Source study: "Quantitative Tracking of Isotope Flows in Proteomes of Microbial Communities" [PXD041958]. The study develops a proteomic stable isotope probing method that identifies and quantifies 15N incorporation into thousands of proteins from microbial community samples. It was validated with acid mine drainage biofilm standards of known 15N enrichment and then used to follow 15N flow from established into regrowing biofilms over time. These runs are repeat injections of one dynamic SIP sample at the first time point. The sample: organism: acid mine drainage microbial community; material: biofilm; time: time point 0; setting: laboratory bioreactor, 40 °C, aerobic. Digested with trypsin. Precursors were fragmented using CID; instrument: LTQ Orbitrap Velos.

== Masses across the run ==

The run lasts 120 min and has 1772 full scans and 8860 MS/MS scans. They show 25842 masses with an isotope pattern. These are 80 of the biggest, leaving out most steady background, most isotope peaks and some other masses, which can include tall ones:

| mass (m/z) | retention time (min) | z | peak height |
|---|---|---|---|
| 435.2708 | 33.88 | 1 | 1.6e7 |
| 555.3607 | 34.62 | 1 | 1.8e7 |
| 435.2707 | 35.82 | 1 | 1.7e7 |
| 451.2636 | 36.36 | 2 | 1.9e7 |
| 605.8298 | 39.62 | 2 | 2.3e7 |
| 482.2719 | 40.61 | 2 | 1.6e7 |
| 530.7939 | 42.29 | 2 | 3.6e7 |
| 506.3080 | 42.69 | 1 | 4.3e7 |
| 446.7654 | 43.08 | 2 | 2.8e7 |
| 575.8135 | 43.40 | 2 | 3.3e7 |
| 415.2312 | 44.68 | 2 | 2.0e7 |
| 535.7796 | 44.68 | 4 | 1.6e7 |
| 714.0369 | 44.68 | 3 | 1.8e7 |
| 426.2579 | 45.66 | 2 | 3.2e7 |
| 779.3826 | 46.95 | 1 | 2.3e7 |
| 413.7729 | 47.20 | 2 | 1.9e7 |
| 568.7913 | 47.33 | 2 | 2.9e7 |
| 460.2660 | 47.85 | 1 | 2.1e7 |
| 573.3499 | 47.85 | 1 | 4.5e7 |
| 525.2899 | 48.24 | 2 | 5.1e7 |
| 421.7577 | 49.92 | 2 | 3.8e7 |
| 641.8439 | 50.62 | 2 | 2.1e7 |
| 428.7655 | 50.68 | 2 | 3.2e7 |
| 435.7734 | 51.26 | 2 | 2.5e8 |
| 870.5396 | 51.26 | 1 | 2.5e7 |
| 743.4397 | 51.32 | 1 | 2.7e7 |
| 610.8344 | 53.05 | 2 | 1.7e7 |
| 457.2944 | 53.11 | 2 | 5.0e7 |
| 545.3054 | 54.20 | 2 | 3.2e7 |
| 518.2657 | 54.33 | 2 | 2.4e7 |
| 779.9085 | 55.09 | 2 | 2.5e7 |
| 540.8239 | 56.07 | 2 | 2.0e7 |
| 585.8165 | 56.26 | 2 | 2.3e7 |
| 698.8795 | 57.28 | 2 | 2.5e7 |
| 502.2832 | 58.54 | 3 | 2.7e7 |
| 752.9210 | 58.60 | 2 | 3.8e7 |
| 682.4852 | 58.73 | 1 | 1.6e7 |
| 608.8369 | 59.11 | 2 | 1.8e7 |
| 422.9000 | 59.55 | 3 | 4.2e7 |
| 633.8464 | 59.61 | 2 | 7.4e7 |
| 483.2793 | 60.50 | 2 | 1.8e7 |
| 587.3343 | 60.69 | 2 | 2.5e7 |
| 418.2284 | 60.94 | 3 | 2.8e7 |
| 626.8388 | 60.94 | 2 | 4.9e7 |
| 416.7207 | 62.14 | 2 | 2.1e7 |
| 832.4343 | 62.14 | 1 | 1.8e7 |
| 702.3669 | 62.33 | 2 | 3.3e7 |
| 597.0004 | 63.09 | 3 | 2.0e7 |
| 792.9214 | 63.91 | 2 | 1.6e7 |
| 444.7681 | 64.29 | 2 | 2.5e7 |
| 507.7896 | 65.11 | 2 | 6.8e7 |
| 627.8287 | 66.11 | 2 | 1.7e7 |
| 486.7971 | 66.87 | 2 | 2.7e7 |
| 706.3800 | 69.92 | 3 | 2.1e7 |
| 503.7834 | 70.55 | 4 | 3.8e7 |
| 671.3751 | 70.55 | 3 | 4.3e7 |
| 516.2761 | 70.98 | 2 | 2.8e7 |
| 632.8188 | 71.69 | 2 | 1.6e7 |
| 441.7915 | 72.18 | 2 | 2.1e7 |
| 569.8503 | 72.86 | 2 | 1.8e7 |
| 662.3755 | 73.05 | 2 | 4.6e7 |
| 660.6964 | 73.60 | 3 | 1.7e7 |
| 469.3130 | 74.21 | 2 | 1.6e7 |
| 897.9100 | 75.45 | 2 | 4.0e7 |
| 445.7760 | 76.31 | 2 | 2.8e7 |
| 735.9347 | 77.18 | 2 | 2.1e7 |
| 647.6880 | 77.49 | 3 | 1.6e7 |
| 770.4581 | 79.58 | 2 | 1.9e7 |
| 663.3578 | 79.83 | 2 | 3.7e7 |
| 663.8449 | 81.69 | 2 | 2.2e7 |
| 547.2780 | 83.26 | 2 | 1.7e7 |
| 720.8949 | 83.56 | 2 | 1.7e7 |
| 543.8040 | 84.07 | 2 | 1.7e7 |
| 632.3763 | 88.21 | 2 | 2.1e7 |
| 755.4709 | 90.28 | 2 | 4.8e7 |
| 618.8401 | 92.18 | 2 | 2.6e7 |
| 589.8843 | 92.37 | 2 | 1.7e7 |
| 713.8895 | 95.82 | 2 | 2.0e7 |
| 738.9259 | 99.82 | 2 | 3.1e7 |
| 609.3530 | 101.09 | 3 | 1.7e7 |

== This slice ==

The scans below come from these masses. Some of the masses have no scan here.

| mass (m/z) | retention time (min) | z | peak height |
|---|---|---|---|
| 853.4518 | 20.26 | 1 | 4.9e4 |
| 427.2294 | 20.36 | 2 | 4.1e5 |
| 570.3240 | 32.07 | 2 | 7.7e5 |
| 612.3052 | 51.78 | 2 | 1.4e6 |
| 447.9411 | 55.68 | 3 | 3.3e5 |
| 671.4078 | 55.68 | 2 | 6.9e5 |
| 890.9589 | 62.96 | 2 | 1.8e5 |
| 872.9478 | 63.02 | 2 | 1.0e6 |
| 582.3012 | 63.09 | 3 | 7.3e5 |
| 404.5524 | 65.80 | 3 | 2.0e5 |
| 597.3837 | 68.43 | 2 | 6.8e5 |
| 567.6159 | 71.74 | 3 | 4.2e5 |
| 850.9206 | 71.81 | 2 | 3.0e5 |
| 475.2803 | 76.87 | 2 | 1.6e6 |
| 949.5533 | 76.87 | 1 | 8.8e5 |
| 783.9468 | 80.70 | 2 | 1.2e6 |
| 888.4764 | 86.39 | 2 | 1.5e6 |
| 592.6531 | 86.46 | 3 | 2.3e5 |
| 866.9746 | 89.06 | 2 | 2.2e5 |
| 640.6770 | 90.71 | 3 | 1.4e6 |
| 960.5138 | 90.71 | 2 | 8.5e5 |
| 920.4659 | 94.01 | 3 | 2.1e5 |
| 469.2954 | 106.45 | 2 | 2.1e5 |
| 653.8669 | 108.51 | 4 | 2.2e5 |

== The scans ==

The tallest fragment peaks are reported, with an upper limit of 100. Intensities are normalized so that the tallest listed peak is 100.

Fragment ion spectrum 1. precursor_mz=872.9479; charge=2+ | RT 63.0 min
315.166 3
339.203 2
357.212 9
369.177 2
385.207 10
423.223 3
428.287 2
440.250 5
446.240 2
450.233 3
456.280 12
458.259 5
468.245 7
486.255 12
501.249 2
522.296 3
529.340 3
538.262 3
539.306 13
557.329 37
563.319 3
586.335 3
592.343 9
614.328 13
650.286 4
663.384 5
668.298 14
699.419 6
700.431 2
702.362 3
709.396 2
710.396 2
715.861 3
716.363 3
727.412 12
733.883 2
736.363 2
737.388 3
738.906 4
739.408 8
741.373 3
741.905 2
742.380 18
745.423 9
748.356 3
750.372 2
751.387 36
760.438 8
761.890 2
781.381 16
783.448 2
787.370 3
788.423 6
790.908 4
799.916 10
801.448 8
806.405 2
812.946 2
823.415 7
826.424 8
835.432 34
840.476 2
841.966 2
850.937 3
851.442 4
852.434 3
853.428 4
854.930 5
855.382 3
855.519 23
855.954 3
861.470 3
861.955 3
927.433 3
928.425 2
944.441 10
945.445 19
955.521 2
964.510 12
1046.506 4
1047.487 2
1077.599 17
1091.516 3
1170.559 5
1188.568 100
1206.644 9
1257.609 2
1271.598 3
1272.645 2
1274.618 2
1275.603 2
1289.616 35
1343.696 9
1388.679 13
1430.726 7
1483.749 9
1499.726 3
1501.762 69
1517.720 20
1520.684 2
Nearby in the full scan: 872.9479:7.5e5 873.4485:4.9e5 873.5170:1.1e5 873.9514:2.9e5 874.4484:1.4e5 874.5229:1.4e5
Peak labels: 315.166 [y4], 668.298 [y7 +EHS], 781.381 [y8 +I], 944.441 [y9 +Y], 1091.516 [y10 +F], 1188.568 [y11 +P], 1289.616 [y12 +T], 1388.679 [y13 +V], 1517.720 [y14 +E], 823.415 [y15++ +K], 357.212 [b3 +VKE], 456.280 [b4 +V], 557.329 [b5 +T], 801.448 [b7 +PF], 964.510 [b8 +Y], 1077.599 [b9 +I], 539.306 [b9++], 1206.644 [b10 +E], 1343.696 [b11 +H], 1430.726 [b12 +S], 715.861 [b12++], 1501.762 [b13 +A], 751.387 [b13++], 799.916 [b14++ +P], 835.432 [b15++ +A], 650.286 [y7-H2O], 1170.559 [y11-H2O], 1271.598 [y12-H2O], 1499.726 [y14-H2O], 339.203 [b3-H2O], 1483.749 [b13-H2O], 742.380 [b13-H2O++], 790.908 [b14-H2O++], 826.424 [b15-H2O++], 428.287 [a4], 458.259 [int. KEVT], 716.363 [b12++ isotope]
Best match: VKEVTPFYIEHSAPAG (99%)

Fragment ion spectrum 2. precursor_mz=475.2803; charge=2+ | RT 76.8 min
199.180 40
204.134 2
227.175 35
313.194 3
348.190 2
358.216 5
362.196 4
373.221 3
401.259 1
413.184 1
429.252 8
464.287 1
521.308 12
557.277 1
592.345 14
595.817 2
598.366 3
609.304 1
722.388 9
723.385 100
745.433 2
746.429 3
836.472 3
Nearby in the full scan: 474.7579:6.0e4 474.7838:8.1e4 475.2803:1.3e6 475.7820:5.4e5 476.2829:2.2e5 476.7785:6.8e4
Peak labels: 204.134 [y2 +GK], 464.287 [y4 +FL], 521.308 [y5 +G], 592.345 [y6 +A], 723.385 [y7 +M], 362.196 [y7++], 836.472 [y8 +I], 227.175 [b2 +II], 358.216 [b3 +M], 429.252 [b4 +A], 746.429 [b7 +GFL], 199.180 [a2], 401.259 [a4]
Best match: IIMAGFLGK (99%)

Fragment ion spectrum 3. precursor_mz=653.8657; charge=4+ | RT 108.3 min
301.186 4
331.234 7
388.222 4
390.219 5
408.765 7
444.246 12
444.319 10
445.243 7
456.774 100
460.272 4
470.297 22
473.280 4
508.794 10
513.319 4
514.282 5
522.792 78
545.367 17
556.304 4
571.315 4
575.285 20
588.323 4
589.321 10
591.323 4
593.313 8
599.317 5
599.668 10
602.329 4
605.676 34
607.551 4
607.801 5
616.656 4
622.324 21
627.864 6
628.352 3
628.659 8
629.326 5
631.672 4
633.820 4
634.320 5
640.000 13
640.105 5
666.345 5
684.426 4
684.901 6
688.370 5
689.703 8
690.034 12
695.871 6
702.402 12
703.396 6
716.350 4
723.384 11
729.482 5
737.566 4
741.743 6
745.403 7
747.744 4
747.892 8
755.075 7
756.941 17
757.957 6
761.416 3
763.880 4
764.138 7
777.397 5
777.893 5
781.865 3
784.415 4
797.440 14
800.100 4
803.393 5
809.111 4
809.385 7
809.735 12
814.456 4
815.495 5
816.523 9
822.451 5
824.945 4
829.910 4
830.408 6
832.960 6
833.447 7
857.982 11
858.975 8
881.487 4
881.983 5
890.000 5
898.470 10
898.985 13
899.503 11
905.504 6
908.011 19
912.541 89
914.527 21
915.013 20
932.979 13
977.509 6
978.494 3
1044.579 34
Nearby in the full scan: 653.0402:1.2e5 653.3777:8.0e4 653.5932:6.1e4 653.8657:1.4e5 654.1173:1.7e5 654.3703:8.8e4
Peak labels: 331.234 [y3 +LAK], 444.319 [y4 +L], 545.367 [y5 +T], 729.482 [y7 +AI], 816.523 [y8 +S], 408.765 [y8++], 473.280 [y9++ +E], 908.011 [y17++], 605.676 [y17+++], 747.744 [y21+++], 814.456 [y23+++ +LS], 833.447 [y24+++ +G], 797.440 [b8], 784.415 [b15++], 898.470 [b17++ +VE], 977.509 [b19++ +SA], 899.503 [y17-NH3++], 666.345 [b7-H2O], 824.945 [b16-H2O++], 932.979 [b18-H2O++]
Best match: IGLSPESLPTVSKEEVESAITLLAK with an M+1 precursor (99%)

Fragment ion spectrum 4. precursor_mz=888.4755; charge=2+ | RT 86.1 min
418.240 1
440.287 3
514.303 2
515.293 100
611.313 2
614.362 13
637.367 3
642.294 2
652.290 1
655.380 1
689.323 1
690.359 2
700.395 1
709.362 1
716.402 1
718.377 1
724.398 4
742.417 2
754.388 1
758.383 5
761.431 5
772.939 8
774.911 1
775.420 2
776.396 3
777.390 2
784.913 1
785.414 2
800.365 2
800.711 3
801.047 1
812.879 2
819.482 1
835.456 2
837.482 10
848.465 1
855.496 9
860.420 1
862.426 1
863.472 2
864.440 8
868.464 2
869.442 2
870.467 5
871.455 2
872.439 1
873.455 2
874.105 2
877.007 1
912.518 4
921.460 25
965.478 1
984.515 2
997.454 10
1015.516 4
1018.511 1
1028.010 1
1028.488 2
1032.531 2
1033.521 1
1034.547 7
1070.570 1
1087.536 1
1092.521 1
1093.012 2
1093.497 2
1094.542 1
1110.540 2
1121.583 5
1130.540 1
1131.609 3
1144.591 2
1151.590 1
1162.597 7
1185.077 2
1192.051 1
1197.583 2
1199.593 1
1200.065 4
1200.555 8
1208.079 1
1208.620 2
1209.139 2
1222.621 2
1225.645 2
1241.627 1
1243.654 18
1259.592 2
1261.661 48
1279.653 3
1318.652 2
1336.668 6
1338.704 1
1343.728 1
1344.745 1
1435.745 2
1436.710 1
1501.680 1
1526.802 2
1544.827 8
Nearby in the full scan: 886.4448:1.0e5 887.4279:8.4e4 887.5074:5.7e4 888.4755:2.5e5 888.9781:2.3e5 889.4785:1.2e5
Peak labels: 418.240 [y4], 515.293 [y5 +P], 614.362 [y6 +V], 761.431 [y7 +F], 864.440 [y8 +C], 921.460 [y9 +G], 1034.547 [y10 +L], 1121.583 [y11 +S], 1222.621 [y12 +T], 1279.653 [y13 +G], 1336.668 [y14 +G], 1435.745 [y15 +V], 718.377 [y15++], 774.911 [y16++ +I], 440.287 [b5], 655.380 [b8 +GGT], 742.417 [b9 +S], 855.496 [b10 +L], 912.518 [b11 +G], 1015.516 [b12 +C], 1162.597 [b13 +F], 1261.661 [b14 +V], 1544.827 [b17 +PSV], 1318.652 [y14-H2O], 709.362 [y15-H2O++], 637.367 [b8-H2O], 724.398 [b9-H2O], 837.482 [b10-H2O], 1144.591 [b13-H2O], 1243.654 [b14-H2O], 1526.802 [b17-H2O], 775.420 [y16++ isotope]
Best match: GAVIVGGTSLGCFVPSVGR (99%)

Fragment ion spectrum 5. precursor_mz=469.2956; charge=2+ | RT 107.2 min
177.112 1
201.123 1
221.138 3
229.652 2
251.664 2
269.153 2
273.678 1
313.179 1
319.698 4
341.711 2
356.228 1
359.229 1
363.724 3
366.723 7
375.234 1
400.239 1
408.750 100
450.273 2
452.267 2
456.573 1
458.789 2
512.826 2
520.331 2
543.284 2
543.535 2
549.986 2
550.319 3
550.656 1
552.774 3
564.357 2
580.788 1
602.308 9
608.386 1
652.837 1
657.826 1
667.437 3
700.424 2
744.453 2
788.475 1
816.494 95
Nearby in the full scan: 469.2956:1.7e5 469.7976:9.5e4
Peak labels: none
Best match: no confident match

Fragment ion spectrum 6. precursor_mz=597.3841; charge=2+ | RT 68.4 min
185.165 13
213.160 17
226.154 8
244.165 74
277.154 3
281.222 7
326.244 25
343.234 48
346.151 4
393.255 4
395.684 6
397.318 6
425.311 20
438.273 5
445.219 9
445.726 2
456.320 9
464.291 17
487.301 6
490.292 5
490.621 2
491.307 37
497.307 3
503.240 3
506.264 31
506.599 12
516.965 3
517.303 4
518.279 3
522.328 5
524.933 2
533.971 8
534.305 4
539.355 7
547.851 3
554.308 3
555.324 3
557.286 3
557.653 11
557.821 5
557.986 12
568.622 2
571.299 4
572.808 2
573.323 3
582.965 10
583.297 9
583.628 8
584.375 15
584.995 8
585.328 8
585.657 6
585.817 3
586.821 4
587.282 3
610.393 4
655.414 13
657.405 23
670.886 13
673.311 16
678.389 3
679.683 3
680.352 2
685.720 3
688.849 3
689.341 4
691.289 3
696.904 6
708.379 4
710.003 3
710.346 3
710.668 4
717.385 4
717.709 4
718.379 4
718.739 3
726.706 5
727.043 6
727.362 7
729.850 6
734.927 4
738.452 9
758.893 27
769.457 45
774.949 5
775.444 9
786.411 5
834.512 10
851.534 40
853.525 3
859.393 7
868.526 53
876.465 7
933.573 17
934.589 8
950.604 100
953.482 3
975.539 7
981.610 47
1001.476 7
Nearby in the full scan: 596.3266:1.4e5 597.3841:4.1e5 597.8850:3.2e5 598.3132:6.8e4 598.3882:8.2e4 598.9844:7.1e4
Peak labels: 244.165 [y2 +PK], 343.234 [y3 +V], 456.320 [y4 +I], 584.375 [y5 +Q], 655.414 [y6 +A], 769.457 [y7 +N], 868.526 [y8 +V], 981.610 [y9 +I], 491.307 [y9++], 547.851 [y10++ +I], 213.160 [b2 +VI], 326.244 [b3 +I], 425.311 [b4 +V], 539.355 [b5 +N], 610.393 [b6 +A], 738.452 [b7 +Q], 851.534 [b8 +I], 950.604 [b9 +V], 226.154 [y2-H2O], 522.328 [b5-NH3], 834.512 [b8-NH3], 933.573 [b9-NH3], 185.165 [a2], 397.318 [a4], 438.273 [int. QIVP]
Best match: VIIVNAQIVPK (99%)

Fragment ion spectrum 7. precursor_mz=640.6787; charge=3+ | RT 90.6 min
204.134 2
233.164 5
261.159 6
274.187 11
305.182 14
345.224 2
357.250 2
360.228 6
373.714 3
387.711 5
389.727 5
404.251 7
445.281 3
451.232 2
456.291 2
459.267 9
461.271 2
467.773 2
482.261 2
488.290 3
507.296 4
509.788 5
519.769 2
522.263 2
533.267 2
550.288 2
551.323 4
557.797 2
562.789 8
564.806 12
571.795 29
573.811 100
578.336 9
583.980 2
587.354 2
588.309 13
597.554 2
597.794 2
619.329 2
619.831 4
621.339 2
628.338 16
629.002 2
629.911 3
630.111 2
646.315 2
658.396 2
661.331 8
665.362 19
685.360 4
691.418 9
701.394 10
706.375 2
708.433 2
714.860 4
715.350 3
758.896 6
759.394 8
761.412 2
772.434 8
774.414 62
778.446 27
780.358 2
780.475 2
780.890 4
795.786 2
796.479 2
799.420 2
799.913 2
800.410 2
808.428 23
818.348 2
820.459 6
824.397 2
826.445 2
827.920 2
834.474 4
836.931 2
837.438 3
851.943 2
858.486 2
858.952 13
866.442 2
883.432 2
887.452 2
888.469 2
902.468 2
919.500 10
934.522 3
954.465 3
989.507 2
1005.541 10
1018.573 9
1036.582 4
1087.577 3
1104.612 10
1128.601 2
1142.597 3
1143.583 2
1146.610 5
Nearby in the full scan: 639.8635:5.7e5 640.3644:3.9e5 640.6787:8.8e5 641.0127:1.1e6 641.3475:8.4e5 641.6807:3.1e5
Peak labels: 204.134 [y2 +GK], 305.182 [y3 +T], 404.251 [y4 +V], 551.323 [y5 +F], 665.362 [y6 +N], 778.446 [y7 +L], 389.727 [y7++], 467.773 [y9++ +GV], 1146.610 [y11 +PD], 573.811 [y11++], 533.267 [b4], 661.331 [b6 +AG], 774.414 [b7 +I], 387.711 [b7++], 522.263 [b10++ +PDG], 571.795 [b11++ +V], 628.338 [b12++ +L], 685.360 [b13++ +N], 758.896 [b14++ +F], 808.428 [b15++ +V], 858.952 [b16++ +T], 761.412 [y7-NH3], 1128.601 [y11-H2O], 564.806 [y11-H2O++], 562.789 [b11-H2O++], 619.329 [b12-H2O++], 619.831 [b12-NH3++], 799.420 [b15-H2O++], 799.913 [b15-NH3++], 482.261 [int. PDGVL], 759.394 [b14++ isotope], 800.410 [b15-NH3++ isotope]
Best match: KFQEAGIPDGVLNFVTGK (99%)

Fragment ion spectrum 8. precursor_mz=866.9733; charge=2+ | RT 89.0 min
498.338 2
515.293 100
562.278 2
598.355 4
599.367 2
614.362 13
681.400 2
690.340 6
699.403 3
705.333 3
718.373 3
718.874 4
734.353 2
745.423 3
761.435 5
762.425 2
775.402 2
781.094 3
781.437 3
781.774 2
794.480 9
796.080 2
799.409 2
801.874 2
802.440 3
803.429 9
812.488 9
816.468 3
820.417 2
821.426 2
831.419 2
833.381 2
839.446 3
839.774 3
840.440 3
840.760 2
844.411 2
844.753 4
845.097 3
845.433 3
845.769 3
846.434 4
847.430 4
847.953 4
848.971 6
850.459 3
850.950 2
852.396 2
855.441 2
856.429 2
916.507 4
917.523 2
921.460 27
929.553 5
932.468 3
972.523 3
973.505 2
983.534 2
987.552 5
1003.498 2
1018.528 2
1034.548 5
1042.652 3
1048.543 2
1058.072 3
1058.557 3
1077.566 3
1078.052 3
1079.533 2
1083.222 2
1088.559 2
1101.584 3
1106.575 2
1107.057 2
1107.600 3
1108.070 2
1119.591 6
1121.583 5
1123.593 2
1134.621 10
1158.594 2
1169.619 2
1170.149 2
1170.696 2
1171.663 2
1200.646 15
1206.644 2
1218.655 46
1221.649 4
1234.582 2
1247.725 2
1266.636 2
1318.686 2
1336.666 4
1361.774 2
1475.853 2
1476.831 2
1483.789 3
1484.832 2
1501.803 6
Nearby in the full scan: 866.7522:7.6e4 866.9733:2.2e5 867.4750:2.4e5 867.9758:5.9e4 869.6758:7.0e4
Peak labels: 515.293 [y5], 614.362 [y6 +V], 761.435 [y7 +F], 921.460 [y9 +GC], 1034.548 [y10 +L], 1121.583 [y11 +S], 1336.666 [y14 +GGT], 718.373 [y15++ +V], 699.403 [b8], 812.488 [b9 +L], 972.523 [b11 +GC], 1119.591 [b12 +F], 1218.655 [b13 +V], 1501.803 [b16 +PSV], 846.434 [y8-H2O], 681.400 [b8-H2O], 794.480 [b9-H2O], 1101.584 [b12-H2O], 1200.646 [b13-H2O], 1483.789 [b16-H2O], 718.874 [y15++ isotope]
Best match: AIIVGGTSLGCFVPSVGR (99%)

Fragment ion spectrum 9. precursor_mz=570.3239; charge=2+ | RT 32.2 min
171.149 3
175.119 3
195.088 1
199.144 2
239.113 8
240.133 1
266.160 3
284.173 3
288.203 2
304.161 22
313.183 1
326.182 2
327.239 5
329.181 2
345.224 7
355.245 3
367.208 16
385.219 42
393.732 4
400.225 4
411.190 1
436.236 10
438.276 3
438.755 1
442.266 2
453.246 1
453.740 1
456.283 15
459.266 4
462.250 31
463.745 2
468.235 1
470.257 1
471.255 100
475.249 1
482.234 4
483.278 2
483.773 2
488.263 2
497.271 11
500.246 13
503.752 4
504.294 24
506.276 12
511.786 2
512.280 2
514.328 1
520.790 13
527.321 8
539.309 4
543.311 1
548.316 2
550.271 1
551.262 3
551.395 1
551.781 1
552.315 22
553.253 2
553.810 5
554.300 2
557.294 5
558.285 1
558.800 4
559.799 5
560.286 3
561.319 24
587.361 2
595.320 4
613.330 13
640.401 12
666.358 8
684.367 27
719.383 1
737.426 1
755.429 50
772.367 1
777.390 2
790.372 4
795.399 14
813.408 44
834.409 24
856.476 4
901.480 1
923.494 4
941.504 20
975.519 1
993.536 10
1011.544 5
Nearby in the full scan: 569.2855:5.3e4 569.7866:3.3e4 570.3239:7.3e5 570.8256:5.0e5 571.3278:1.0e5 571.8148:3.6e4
Peak labels: 284.173 [y2 +HK], 385.219 [y3 +T], 500.246 [y4 +D], 613.330 [y5 +L], 684.367 [y6 +A], 813.408 [y7 +E], 941.504 [y8 +K], 471.255 [y8++], 520.790 [y9++ +V], 199.144 [b2 +VV], 327.239 [b3 +K], 456.283 [b4 +E], 527.321 [b5 +A], 640.401 [b6 +L], 755.429 [b7 +D], 856.476 [b8 +T], 993.536 [b9 +H], 497.271 [b9++], 266.160 [y2-H2O], 367.208 [y3-H2O], 482.234 [y4-H2O], 595.320 [y5-H2O], 666.358 [y6-H2O], 795.399 [y7-H2O], 923.494 [y8-H2O], 462.250 [y8-H2O++], 511.786 [y9-H2O++], 512.280 [y9-NH3++], 737.426 [b7-H2O], 975.519 [b9-H2O], 488.263 [b9-H2O++], 171.149 [a2], 561.319 [p-H2O++], 239.113 [int. TH], 329.181 [int. KEA], 442.266 [int. KEAL]
Best match: VVKEALDTHK (99%)

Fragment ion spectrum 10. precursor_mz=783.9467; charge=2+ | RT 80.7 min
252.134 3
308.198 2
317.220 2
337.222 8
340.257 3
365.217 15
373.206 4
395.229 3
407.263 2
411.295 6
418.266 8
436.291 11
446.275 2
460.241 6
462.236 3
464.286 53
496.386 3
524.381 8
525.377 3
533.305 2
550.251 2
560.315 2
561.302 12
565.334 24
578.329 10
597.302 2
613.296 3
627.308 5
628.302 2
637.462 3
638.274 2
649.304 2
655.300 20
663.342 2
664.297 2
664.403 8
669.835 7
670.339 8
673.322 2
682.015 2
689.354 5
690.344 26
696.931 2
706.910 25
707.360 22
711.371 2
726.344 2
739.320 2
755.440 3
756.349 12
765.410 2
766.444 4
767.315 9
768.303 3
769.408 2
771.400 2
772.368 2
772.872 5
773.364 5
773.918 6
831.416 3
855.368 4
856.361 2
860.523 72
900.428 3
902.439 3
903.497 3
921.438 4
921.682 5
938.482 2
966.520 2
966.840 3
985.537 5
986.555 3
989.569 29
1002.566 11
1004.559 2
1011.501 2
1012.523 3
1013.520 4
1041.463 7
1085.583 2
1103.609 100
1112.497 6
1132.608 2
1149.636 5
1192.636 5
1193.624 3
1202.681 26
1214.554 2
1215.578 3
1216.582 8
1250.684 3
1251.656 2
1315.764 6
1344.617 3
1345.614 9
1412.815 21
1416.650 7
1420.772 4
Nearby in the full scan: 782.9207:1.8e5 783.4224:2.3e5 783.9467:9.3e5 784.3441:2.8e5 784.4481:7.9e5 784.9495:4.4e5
Peak labels: 317.220 [y3 +GLK], 418.266 [y4 +T], 565.334 [y5 +F], 664.403 [y6 +V], 860.523 [y8 +PV], 989.569 [y9 +E], 1103.609 [y10 +N], 1202.681 [y11 +V], 1315.764 [y12 +L], 1412.815 [y13 +P], 706.910 [y13++], 755.440 [y14++ +P], 252.134 [b3 +GPP], 365.217 [b4 +L], 464.286 [b5 +V], 578.329 [b6 +N], 903.497 [b9 +EPV], 1002.566 [b10 +V], 1149.636 [b11 +F], 1250.684 [b12 +T], 1420.772 [b14 +GL], 446.275 [b5-H2O], 560.315 [b6-H2O], 561.302 [b6-NH3], 689.354 [b7-H2O], 690.344 [b7-NH3], 985.537 [b10-NH3], 1132.608 [b11-NH3], 337.222 [a4], 436.291 [a5], 308.198 [int. PPL], 407.263 [int. PPLV]
Best match: GPPLVNEPVVFTGLK (99%)

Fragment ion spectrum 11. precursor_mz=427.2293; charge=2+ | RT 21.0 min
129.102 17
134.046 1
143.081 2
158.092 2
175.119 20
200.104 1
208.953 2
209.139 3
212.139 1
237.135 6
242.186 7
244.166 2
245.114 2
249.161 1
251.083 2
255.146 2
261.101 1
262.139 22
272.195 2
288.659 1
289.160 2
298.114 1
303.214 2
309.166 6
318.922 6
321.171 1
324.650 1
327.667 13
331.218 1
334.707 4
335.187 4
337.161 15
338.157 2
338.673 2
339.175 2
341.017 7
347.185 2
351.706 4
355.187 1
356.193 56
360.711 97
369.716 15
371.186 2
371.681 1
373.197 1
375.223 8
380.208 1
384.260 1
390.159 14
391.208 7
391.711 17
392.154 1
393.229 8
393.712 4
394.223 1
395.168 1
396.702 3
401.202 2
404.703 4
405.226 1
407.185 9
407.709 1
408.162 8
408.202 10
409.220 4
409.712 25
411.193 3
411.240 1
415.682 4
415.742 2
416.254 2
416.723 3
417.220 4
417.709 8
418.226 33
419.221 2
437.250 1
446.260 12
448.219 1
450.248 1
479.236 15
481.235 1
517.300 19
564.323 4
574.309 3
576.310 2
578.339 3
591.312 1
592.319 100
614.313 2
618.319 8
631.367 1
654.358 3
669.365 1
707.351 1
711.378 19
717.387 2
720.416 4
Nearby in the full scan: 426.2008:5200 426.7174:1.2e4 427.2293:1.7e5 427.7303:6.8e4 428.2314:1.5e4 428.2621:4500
Peak labels: 134.046 [y1 +D], 262.139 [y2 +K], 375.223 [y3 +L], 446.260 [y4 +A], 517.300 [y5 +A], 654.358 [y6 +H], 711.378 [y7 +G], 356.193 [y7++], 391.711 [y8++ +A], 143.081 [b2 +AA], 200.104 [b3 +G], 337.161 [b4 +H], 408.202 [b5 +A], 479.236 [b6 +A], 592.319 [b7 +L], 720.416 [b8 +K], 360.711 [b8++], 245.114 [y2-NH3], 347.185 [y7-H2O++], 574.309 [b7-H2O], 351.706 [b8-H2O++], 309.166 [a4], 564.323 [a7], 418.226 [p-H2O++], 242.186 [int. LK], 384.260 [int. AALK]
Best match: AAGHAALKD (99%)

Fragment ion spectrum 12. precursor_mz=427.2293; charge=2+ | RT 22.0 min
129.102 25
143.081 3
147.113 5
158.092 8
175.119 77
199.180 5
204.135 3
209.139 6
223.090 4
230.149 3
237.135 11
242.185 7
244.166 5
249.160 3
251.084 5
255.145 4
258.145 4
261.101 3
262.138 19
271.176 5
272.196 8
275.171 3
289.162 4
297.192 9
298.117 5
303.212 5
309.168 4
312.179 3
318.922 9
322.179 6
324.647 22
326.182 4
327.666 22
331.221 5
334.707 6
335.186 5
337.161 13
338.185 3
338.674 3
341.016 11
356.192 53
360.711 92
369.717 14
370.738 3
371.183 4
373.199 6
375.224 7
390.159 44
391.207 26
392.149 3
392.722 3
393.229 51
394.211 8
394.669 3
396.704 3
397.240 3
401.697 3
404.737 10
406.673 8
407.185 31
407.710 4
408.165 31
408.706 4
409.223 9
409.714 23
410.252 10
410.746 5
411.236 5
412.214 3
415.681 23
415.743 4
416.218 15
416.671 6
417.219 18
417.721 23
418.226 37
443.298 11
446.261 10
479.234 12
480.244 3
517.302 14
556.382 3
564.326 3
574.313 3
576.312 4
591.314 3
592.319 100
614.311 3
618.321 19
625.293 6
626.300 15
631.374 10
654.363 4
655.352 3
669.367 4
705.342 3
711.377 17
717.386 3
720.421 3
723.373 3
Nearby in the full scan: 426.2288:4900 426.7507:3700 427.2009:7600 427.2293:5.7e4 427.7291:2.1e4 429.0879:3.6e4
Same precursor as scan 11. Shared peaks include that scan's b8++, y2, y3, y4, y5, y6, y7 and y7++.
Peak labels: 262.138 [y2 +KD], 375.224 [y3 +L], 446.261 [y4 +A], 517.302 [y5 +A], 654.363 [y6 +H], 711.377 [y7 +G], 356.192 [y7++], 143.081 [b2 +AA], 337.161 [b4 +GH], 479.234 [b6 +AA], 592.319 [b7 +L], 720.421 [b8 +K], 360.711 [b8++], 574.313 [b7-H2O], 309.168 [a4], 564.326 [a7], 418.226 [p-H2O++]
Best match: AAGHAALKD (99%)

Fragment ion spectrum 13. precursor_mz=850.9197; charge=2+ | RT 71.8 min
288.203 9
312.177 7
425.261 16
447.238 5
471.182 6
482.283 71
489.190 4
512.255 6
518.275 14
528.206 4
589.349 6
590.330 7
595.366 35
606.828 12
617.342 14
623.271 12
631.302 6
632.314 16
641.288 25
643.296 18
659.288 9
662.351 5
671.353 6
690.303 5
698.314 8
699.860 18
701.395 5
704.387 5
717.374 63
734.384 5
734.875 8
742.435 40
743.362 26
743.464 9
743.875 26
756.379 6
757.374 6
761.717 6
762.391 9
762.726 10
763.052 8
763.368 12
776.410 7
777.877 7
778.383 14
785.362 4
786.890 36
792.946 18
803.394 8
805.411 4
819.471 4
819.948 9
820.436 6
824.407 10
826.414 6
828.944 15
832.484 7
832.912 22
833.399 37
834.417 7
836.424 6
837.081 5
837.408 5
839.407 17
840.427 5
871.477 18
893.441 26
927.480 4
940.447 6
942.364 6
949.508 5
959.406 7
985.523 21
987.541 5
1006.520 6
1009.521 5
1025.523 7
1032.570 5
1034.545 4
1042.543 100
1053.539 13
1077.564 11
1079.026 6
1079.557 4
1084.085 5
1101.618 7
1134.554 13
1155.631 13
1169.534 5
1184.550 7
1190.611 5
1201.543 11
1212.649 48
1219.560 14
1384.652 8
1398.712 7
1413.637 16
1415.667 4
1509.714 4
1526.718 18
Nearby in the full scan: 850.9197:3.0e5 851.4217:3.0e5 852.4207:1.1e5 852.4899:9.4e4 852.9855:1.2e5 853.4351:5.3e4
Peak labels: 288.203 [y2 +IR], 425.261 [y3 +H], 482.283 [y4 +G], 595.366 [y5 +L], 742.435 [y6 +F], 871.477 [y7 +Q[Deamidated]], 985.523 [y8 +N], 1042.543 [y9 +G], 1155.631 [y10 +L], 1212.649 [y11 +G], 606.828 [y11++], 671.353 [y12++ +E], 1398.712 [y13 +G], 699.860 [y13++], 786.890 [y15++ +SS], 489.190 [b6], 959.406 [b11], 1219.560 [b13 +FL], 1413.637 [b15 +GH], 1526.718 [b16 +I], 1025.523 [y9-NH3], 778.383 [y15-NH3++], 471.182 [b6-H2O], 528.206 [b7-H2O], 641.288 [b8-H2O], 698.314 [b9-H2O], 1201.543 [b13-H2O]
Best match: GASSGEGLGNQ[Deamidated]FLGHIR (99%)

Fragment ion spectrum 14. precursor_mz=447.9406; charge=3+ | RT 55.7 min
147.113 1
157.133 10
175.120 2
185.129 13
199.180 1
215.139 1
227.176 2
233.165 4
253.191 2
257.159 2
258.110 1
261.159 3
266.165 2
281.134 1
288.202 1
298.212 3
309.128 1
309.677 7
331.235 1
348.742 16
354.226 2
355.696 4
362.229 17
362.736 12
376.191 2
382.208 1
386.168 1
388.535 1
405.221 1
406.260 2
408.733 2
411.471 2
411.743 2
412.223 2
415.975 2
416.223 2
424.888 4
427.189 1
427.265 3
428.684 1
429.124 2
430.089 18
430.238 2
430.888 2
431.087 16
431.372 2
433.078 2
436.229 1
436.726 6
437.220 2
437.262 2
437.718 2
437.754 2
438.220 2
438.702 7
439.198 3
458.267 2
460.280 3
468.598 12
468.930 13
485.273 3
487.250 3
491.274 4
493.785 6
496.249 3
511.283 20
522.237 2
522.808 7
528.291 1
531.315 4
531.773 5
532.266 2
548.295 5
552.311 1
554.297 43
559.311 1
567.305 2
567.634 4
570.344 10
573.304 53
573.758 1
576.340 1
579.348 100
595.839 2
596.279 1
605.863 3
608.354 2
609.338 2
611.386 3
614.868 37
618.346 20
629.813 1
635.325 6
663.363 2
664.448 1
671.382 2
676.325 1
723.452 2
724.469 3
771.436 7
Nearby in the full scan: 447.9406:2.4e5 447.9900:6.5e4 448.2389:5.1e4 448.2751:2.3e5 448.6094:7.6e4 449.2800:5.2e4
Peak labels: 147.113 [y1 +K], 331.235 [y3 +IA], 460.280 [y4 +E], 531.315 [y5 +A], 266.165 [y5++], 618.346 [y6 +S], 309.677 [y6++], 522.808 [y10++], 579.348 [y11++ +I], 614.868 [y12++ +A], 185.129 [b2 +IA], 298.212 [b3 +I], 611.386 [b6 +KQG], 724.469 [b7 +L], 362.736 [b7++], 406.260 [b8++ +S], 257.159 [y5-H2O++], 771.436 [y8-NH3], 570.344 [y11-H2O++], 605.863 [y12-H2O++], 354.226 [b7-NH3++], 157.133 [a2], 427.265 [int. IKQG]
Best match: IAIKQGLSAEIAK (99%)

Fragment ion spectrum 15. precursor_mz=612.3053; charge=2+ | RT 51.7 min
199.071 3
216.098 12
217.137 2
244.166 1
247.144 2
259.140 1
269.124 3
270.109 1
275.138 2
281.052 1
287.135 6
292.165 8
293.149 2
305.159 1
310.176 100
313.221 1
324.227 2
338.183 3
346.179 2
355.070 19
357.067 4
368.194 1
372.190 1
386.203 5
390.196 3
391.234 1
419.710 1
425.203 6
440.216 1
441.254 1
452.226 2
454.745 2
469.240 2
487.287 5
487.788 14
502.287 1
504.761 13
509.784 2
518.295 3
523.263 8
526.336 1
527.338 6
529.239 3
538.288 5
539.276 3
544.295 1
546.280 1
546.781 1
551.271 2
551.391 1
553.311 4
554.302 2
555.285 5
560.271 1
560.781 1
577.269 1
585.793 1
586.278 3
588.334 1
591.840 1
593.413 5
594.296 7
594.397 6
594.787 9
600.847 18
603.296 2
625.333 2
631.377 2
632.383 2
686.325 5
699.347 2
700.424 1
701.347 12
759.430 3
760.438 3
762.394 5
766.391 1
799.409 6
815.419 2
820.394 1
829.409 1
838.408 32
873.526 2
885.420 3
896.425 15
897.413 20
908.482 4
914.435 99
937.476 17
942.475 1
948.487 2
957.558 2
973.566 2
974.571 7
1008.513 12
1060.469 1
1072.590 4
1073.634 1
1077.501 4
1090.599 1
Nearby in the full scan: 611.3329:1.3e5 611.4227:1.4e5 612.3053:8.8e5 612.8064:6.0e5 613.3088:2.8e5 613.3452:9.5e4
Peak labels: 310.176 [y2 +YK], 425.203 [y3 +D], 538.288 [y4 +L], 701.347 [y5 +Y], 838.408 [y6 +H], 419.710 [y6++], 937.476 [y7 +V], 469.240 [y7++], 1008.513 [y8 +A], 504.761 [y8++], 555.285 [y9++ +T], 216.098 [b2 +NT], 287.135 [b3 +A], 386.203 [b4 +V], 523.263 [b5 +H], 686.325 [b6 +Y], 799.409 [b7 +L], 914.435 [b8 +D], 1077.501 [b9 +Y], 292.165 [y2-H2O], 293.149 [y2-NH3], 820.394 [y6-H2O], 546.280 [y9-H2O++], 199.071 [b2-NH3], 269.124 [b3-H2O], 270.109 [b3-NH3], 368.194 [b4-H2O], 896.425 [b8-H2O], 897.413 [b8-NH3], 1060.469 [b9-NH3], 259.140 [a3], 603.296 [p-H2O++], 529.239 [int. HYLD], 546.781 [y9-H2O++ isotope]
Best match: NTAVHYLDYK (99%)

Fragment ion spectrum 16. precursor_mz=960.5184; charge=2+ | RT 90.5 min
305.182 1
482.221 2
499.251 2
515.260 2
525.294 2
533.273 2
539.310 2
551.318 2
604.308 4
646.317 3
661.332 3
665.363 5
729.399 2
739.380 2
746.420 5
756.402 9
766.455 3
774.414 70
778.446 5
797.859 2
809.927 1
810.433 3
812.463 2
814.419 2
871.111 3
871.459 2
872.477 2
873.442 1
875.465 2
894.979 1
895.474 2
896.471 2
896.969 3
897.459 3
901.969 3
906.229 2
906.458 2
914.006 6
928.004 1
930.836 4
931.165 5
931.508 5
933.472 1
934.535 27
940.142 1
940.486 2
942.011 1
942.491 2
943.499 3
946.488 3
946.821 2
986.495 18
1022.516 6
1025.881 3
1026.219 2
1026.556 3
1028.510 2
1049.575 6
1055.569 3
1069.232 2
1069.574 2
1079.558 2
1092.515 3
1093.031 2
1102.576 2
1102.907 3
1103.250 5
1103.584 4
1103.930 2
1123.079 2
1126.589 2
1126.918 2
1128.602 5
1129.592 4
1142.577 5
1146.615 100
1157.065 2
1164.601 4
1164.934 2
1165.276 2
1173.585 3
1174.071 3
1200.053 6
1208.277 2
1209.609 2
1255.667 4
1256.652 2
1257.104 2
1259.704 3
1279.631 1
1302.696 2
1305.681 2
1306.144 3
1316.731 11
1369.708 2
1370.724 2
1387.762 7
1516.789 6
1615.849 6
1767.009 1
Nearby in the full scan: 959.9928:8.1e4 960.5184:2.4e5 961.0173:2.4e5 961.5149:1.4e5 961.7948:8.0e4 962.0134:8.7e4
The same neutral mass as scan 7, in a different charge state and at about the same time. The peaks in common include scan 7's b4, b6, b7, y3, y5, y6, y7 and y11.
Peak labels: 305.182 [y3 +TGK], 551.318 [y5 +FV], 665.363 [y6 +N], 778.446 [y7 +L], 934.535 [y9 +GV], 1049.575 [y10 +D], 1146.615 [y11 +P], 1259.704 [y12 +I], 1316.731 [y13 +G], 1387.762 [y14 +A], 896.471 [y17++ +FQE], 533.273 [b4], 604.308 [b5 +A], 661.332 [b6 +G], 774.414 [b7 +I], 871.459 [b8 +P], 986.495 [b9 +D], 1142.577 [b11 +GV], 1255.667 [b12 +L], 1369.708 [b13 +N], 1516.789 [b14 +F], 1615.849 [b15 +V], 1128.602 [y11-H2O], 1129.592 [y11-NH3], 1370.724 [y14-NH3], 814.419 [y16-NH3++], 515.260 [b4-H2O], 756.402 [b7-H2O], 746.420 [a7], 896.969 [y17++ isotope]
Best match: KFQEAGIPDGVLNFVTGK (99%)

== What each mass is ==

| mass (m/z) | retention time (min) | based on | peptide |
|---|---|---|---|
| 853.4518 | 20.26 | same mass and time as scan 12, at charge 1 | AAGHAALKD |
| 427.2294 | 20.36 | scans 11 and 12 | AAGHAALKD |
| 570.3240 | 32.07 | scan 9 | VVKEALDTHK |
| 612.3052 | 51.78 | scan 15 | NTAVHYLDYK |
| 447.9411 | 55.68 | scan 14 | IAIKQGLSAEIAK |
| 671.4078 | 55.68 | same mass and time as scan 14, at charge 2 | IAIKQGLSAEIAK |
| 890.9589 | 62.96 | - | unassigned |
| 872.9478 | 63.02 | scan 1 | VKEVTPFYIEHSAPAG |
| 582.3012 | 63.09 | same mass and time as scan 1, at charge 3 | VKEVTPFYIEHSAPAG |
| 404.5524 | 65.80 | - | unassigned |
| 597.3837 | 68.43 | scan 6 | VIIVNAQIVPK |
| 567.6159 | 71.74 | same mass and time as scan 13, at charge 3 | GASSGEGLGNQ[Deamidated]FLGHIR |
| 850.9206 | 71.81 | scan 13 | GASSGEGLGNQ[Deamidated]FLGHIR |
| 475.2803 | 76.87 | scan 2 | IIMAGFLGK |
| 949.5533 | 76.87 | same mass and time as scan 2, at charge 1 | IIMAGFLGK |
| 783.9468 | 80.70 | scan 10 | GPPLVNEPVVFTGLK |
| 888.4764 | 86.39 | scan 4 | GAVIVGGTSLGCFVPSVGR |
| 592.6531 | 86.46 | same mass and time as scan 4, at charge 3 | GAVIVGGTSLGCFVPSVGR |
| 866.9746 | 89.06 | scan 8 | AIIVGGTSLGCFVPSVGR |
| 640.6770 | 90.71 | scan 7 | KFQEAGIPDGVLNFVTGK |
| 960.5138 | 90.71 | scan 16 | KFQEAGIPDGVLNFVTGK |
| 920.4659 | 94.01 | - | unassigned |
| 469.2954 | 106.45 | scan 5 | unassigned |
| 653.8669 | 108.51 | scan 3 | IGLSPESLPTVSKEEVESAITLLAK with an M+1 precursor |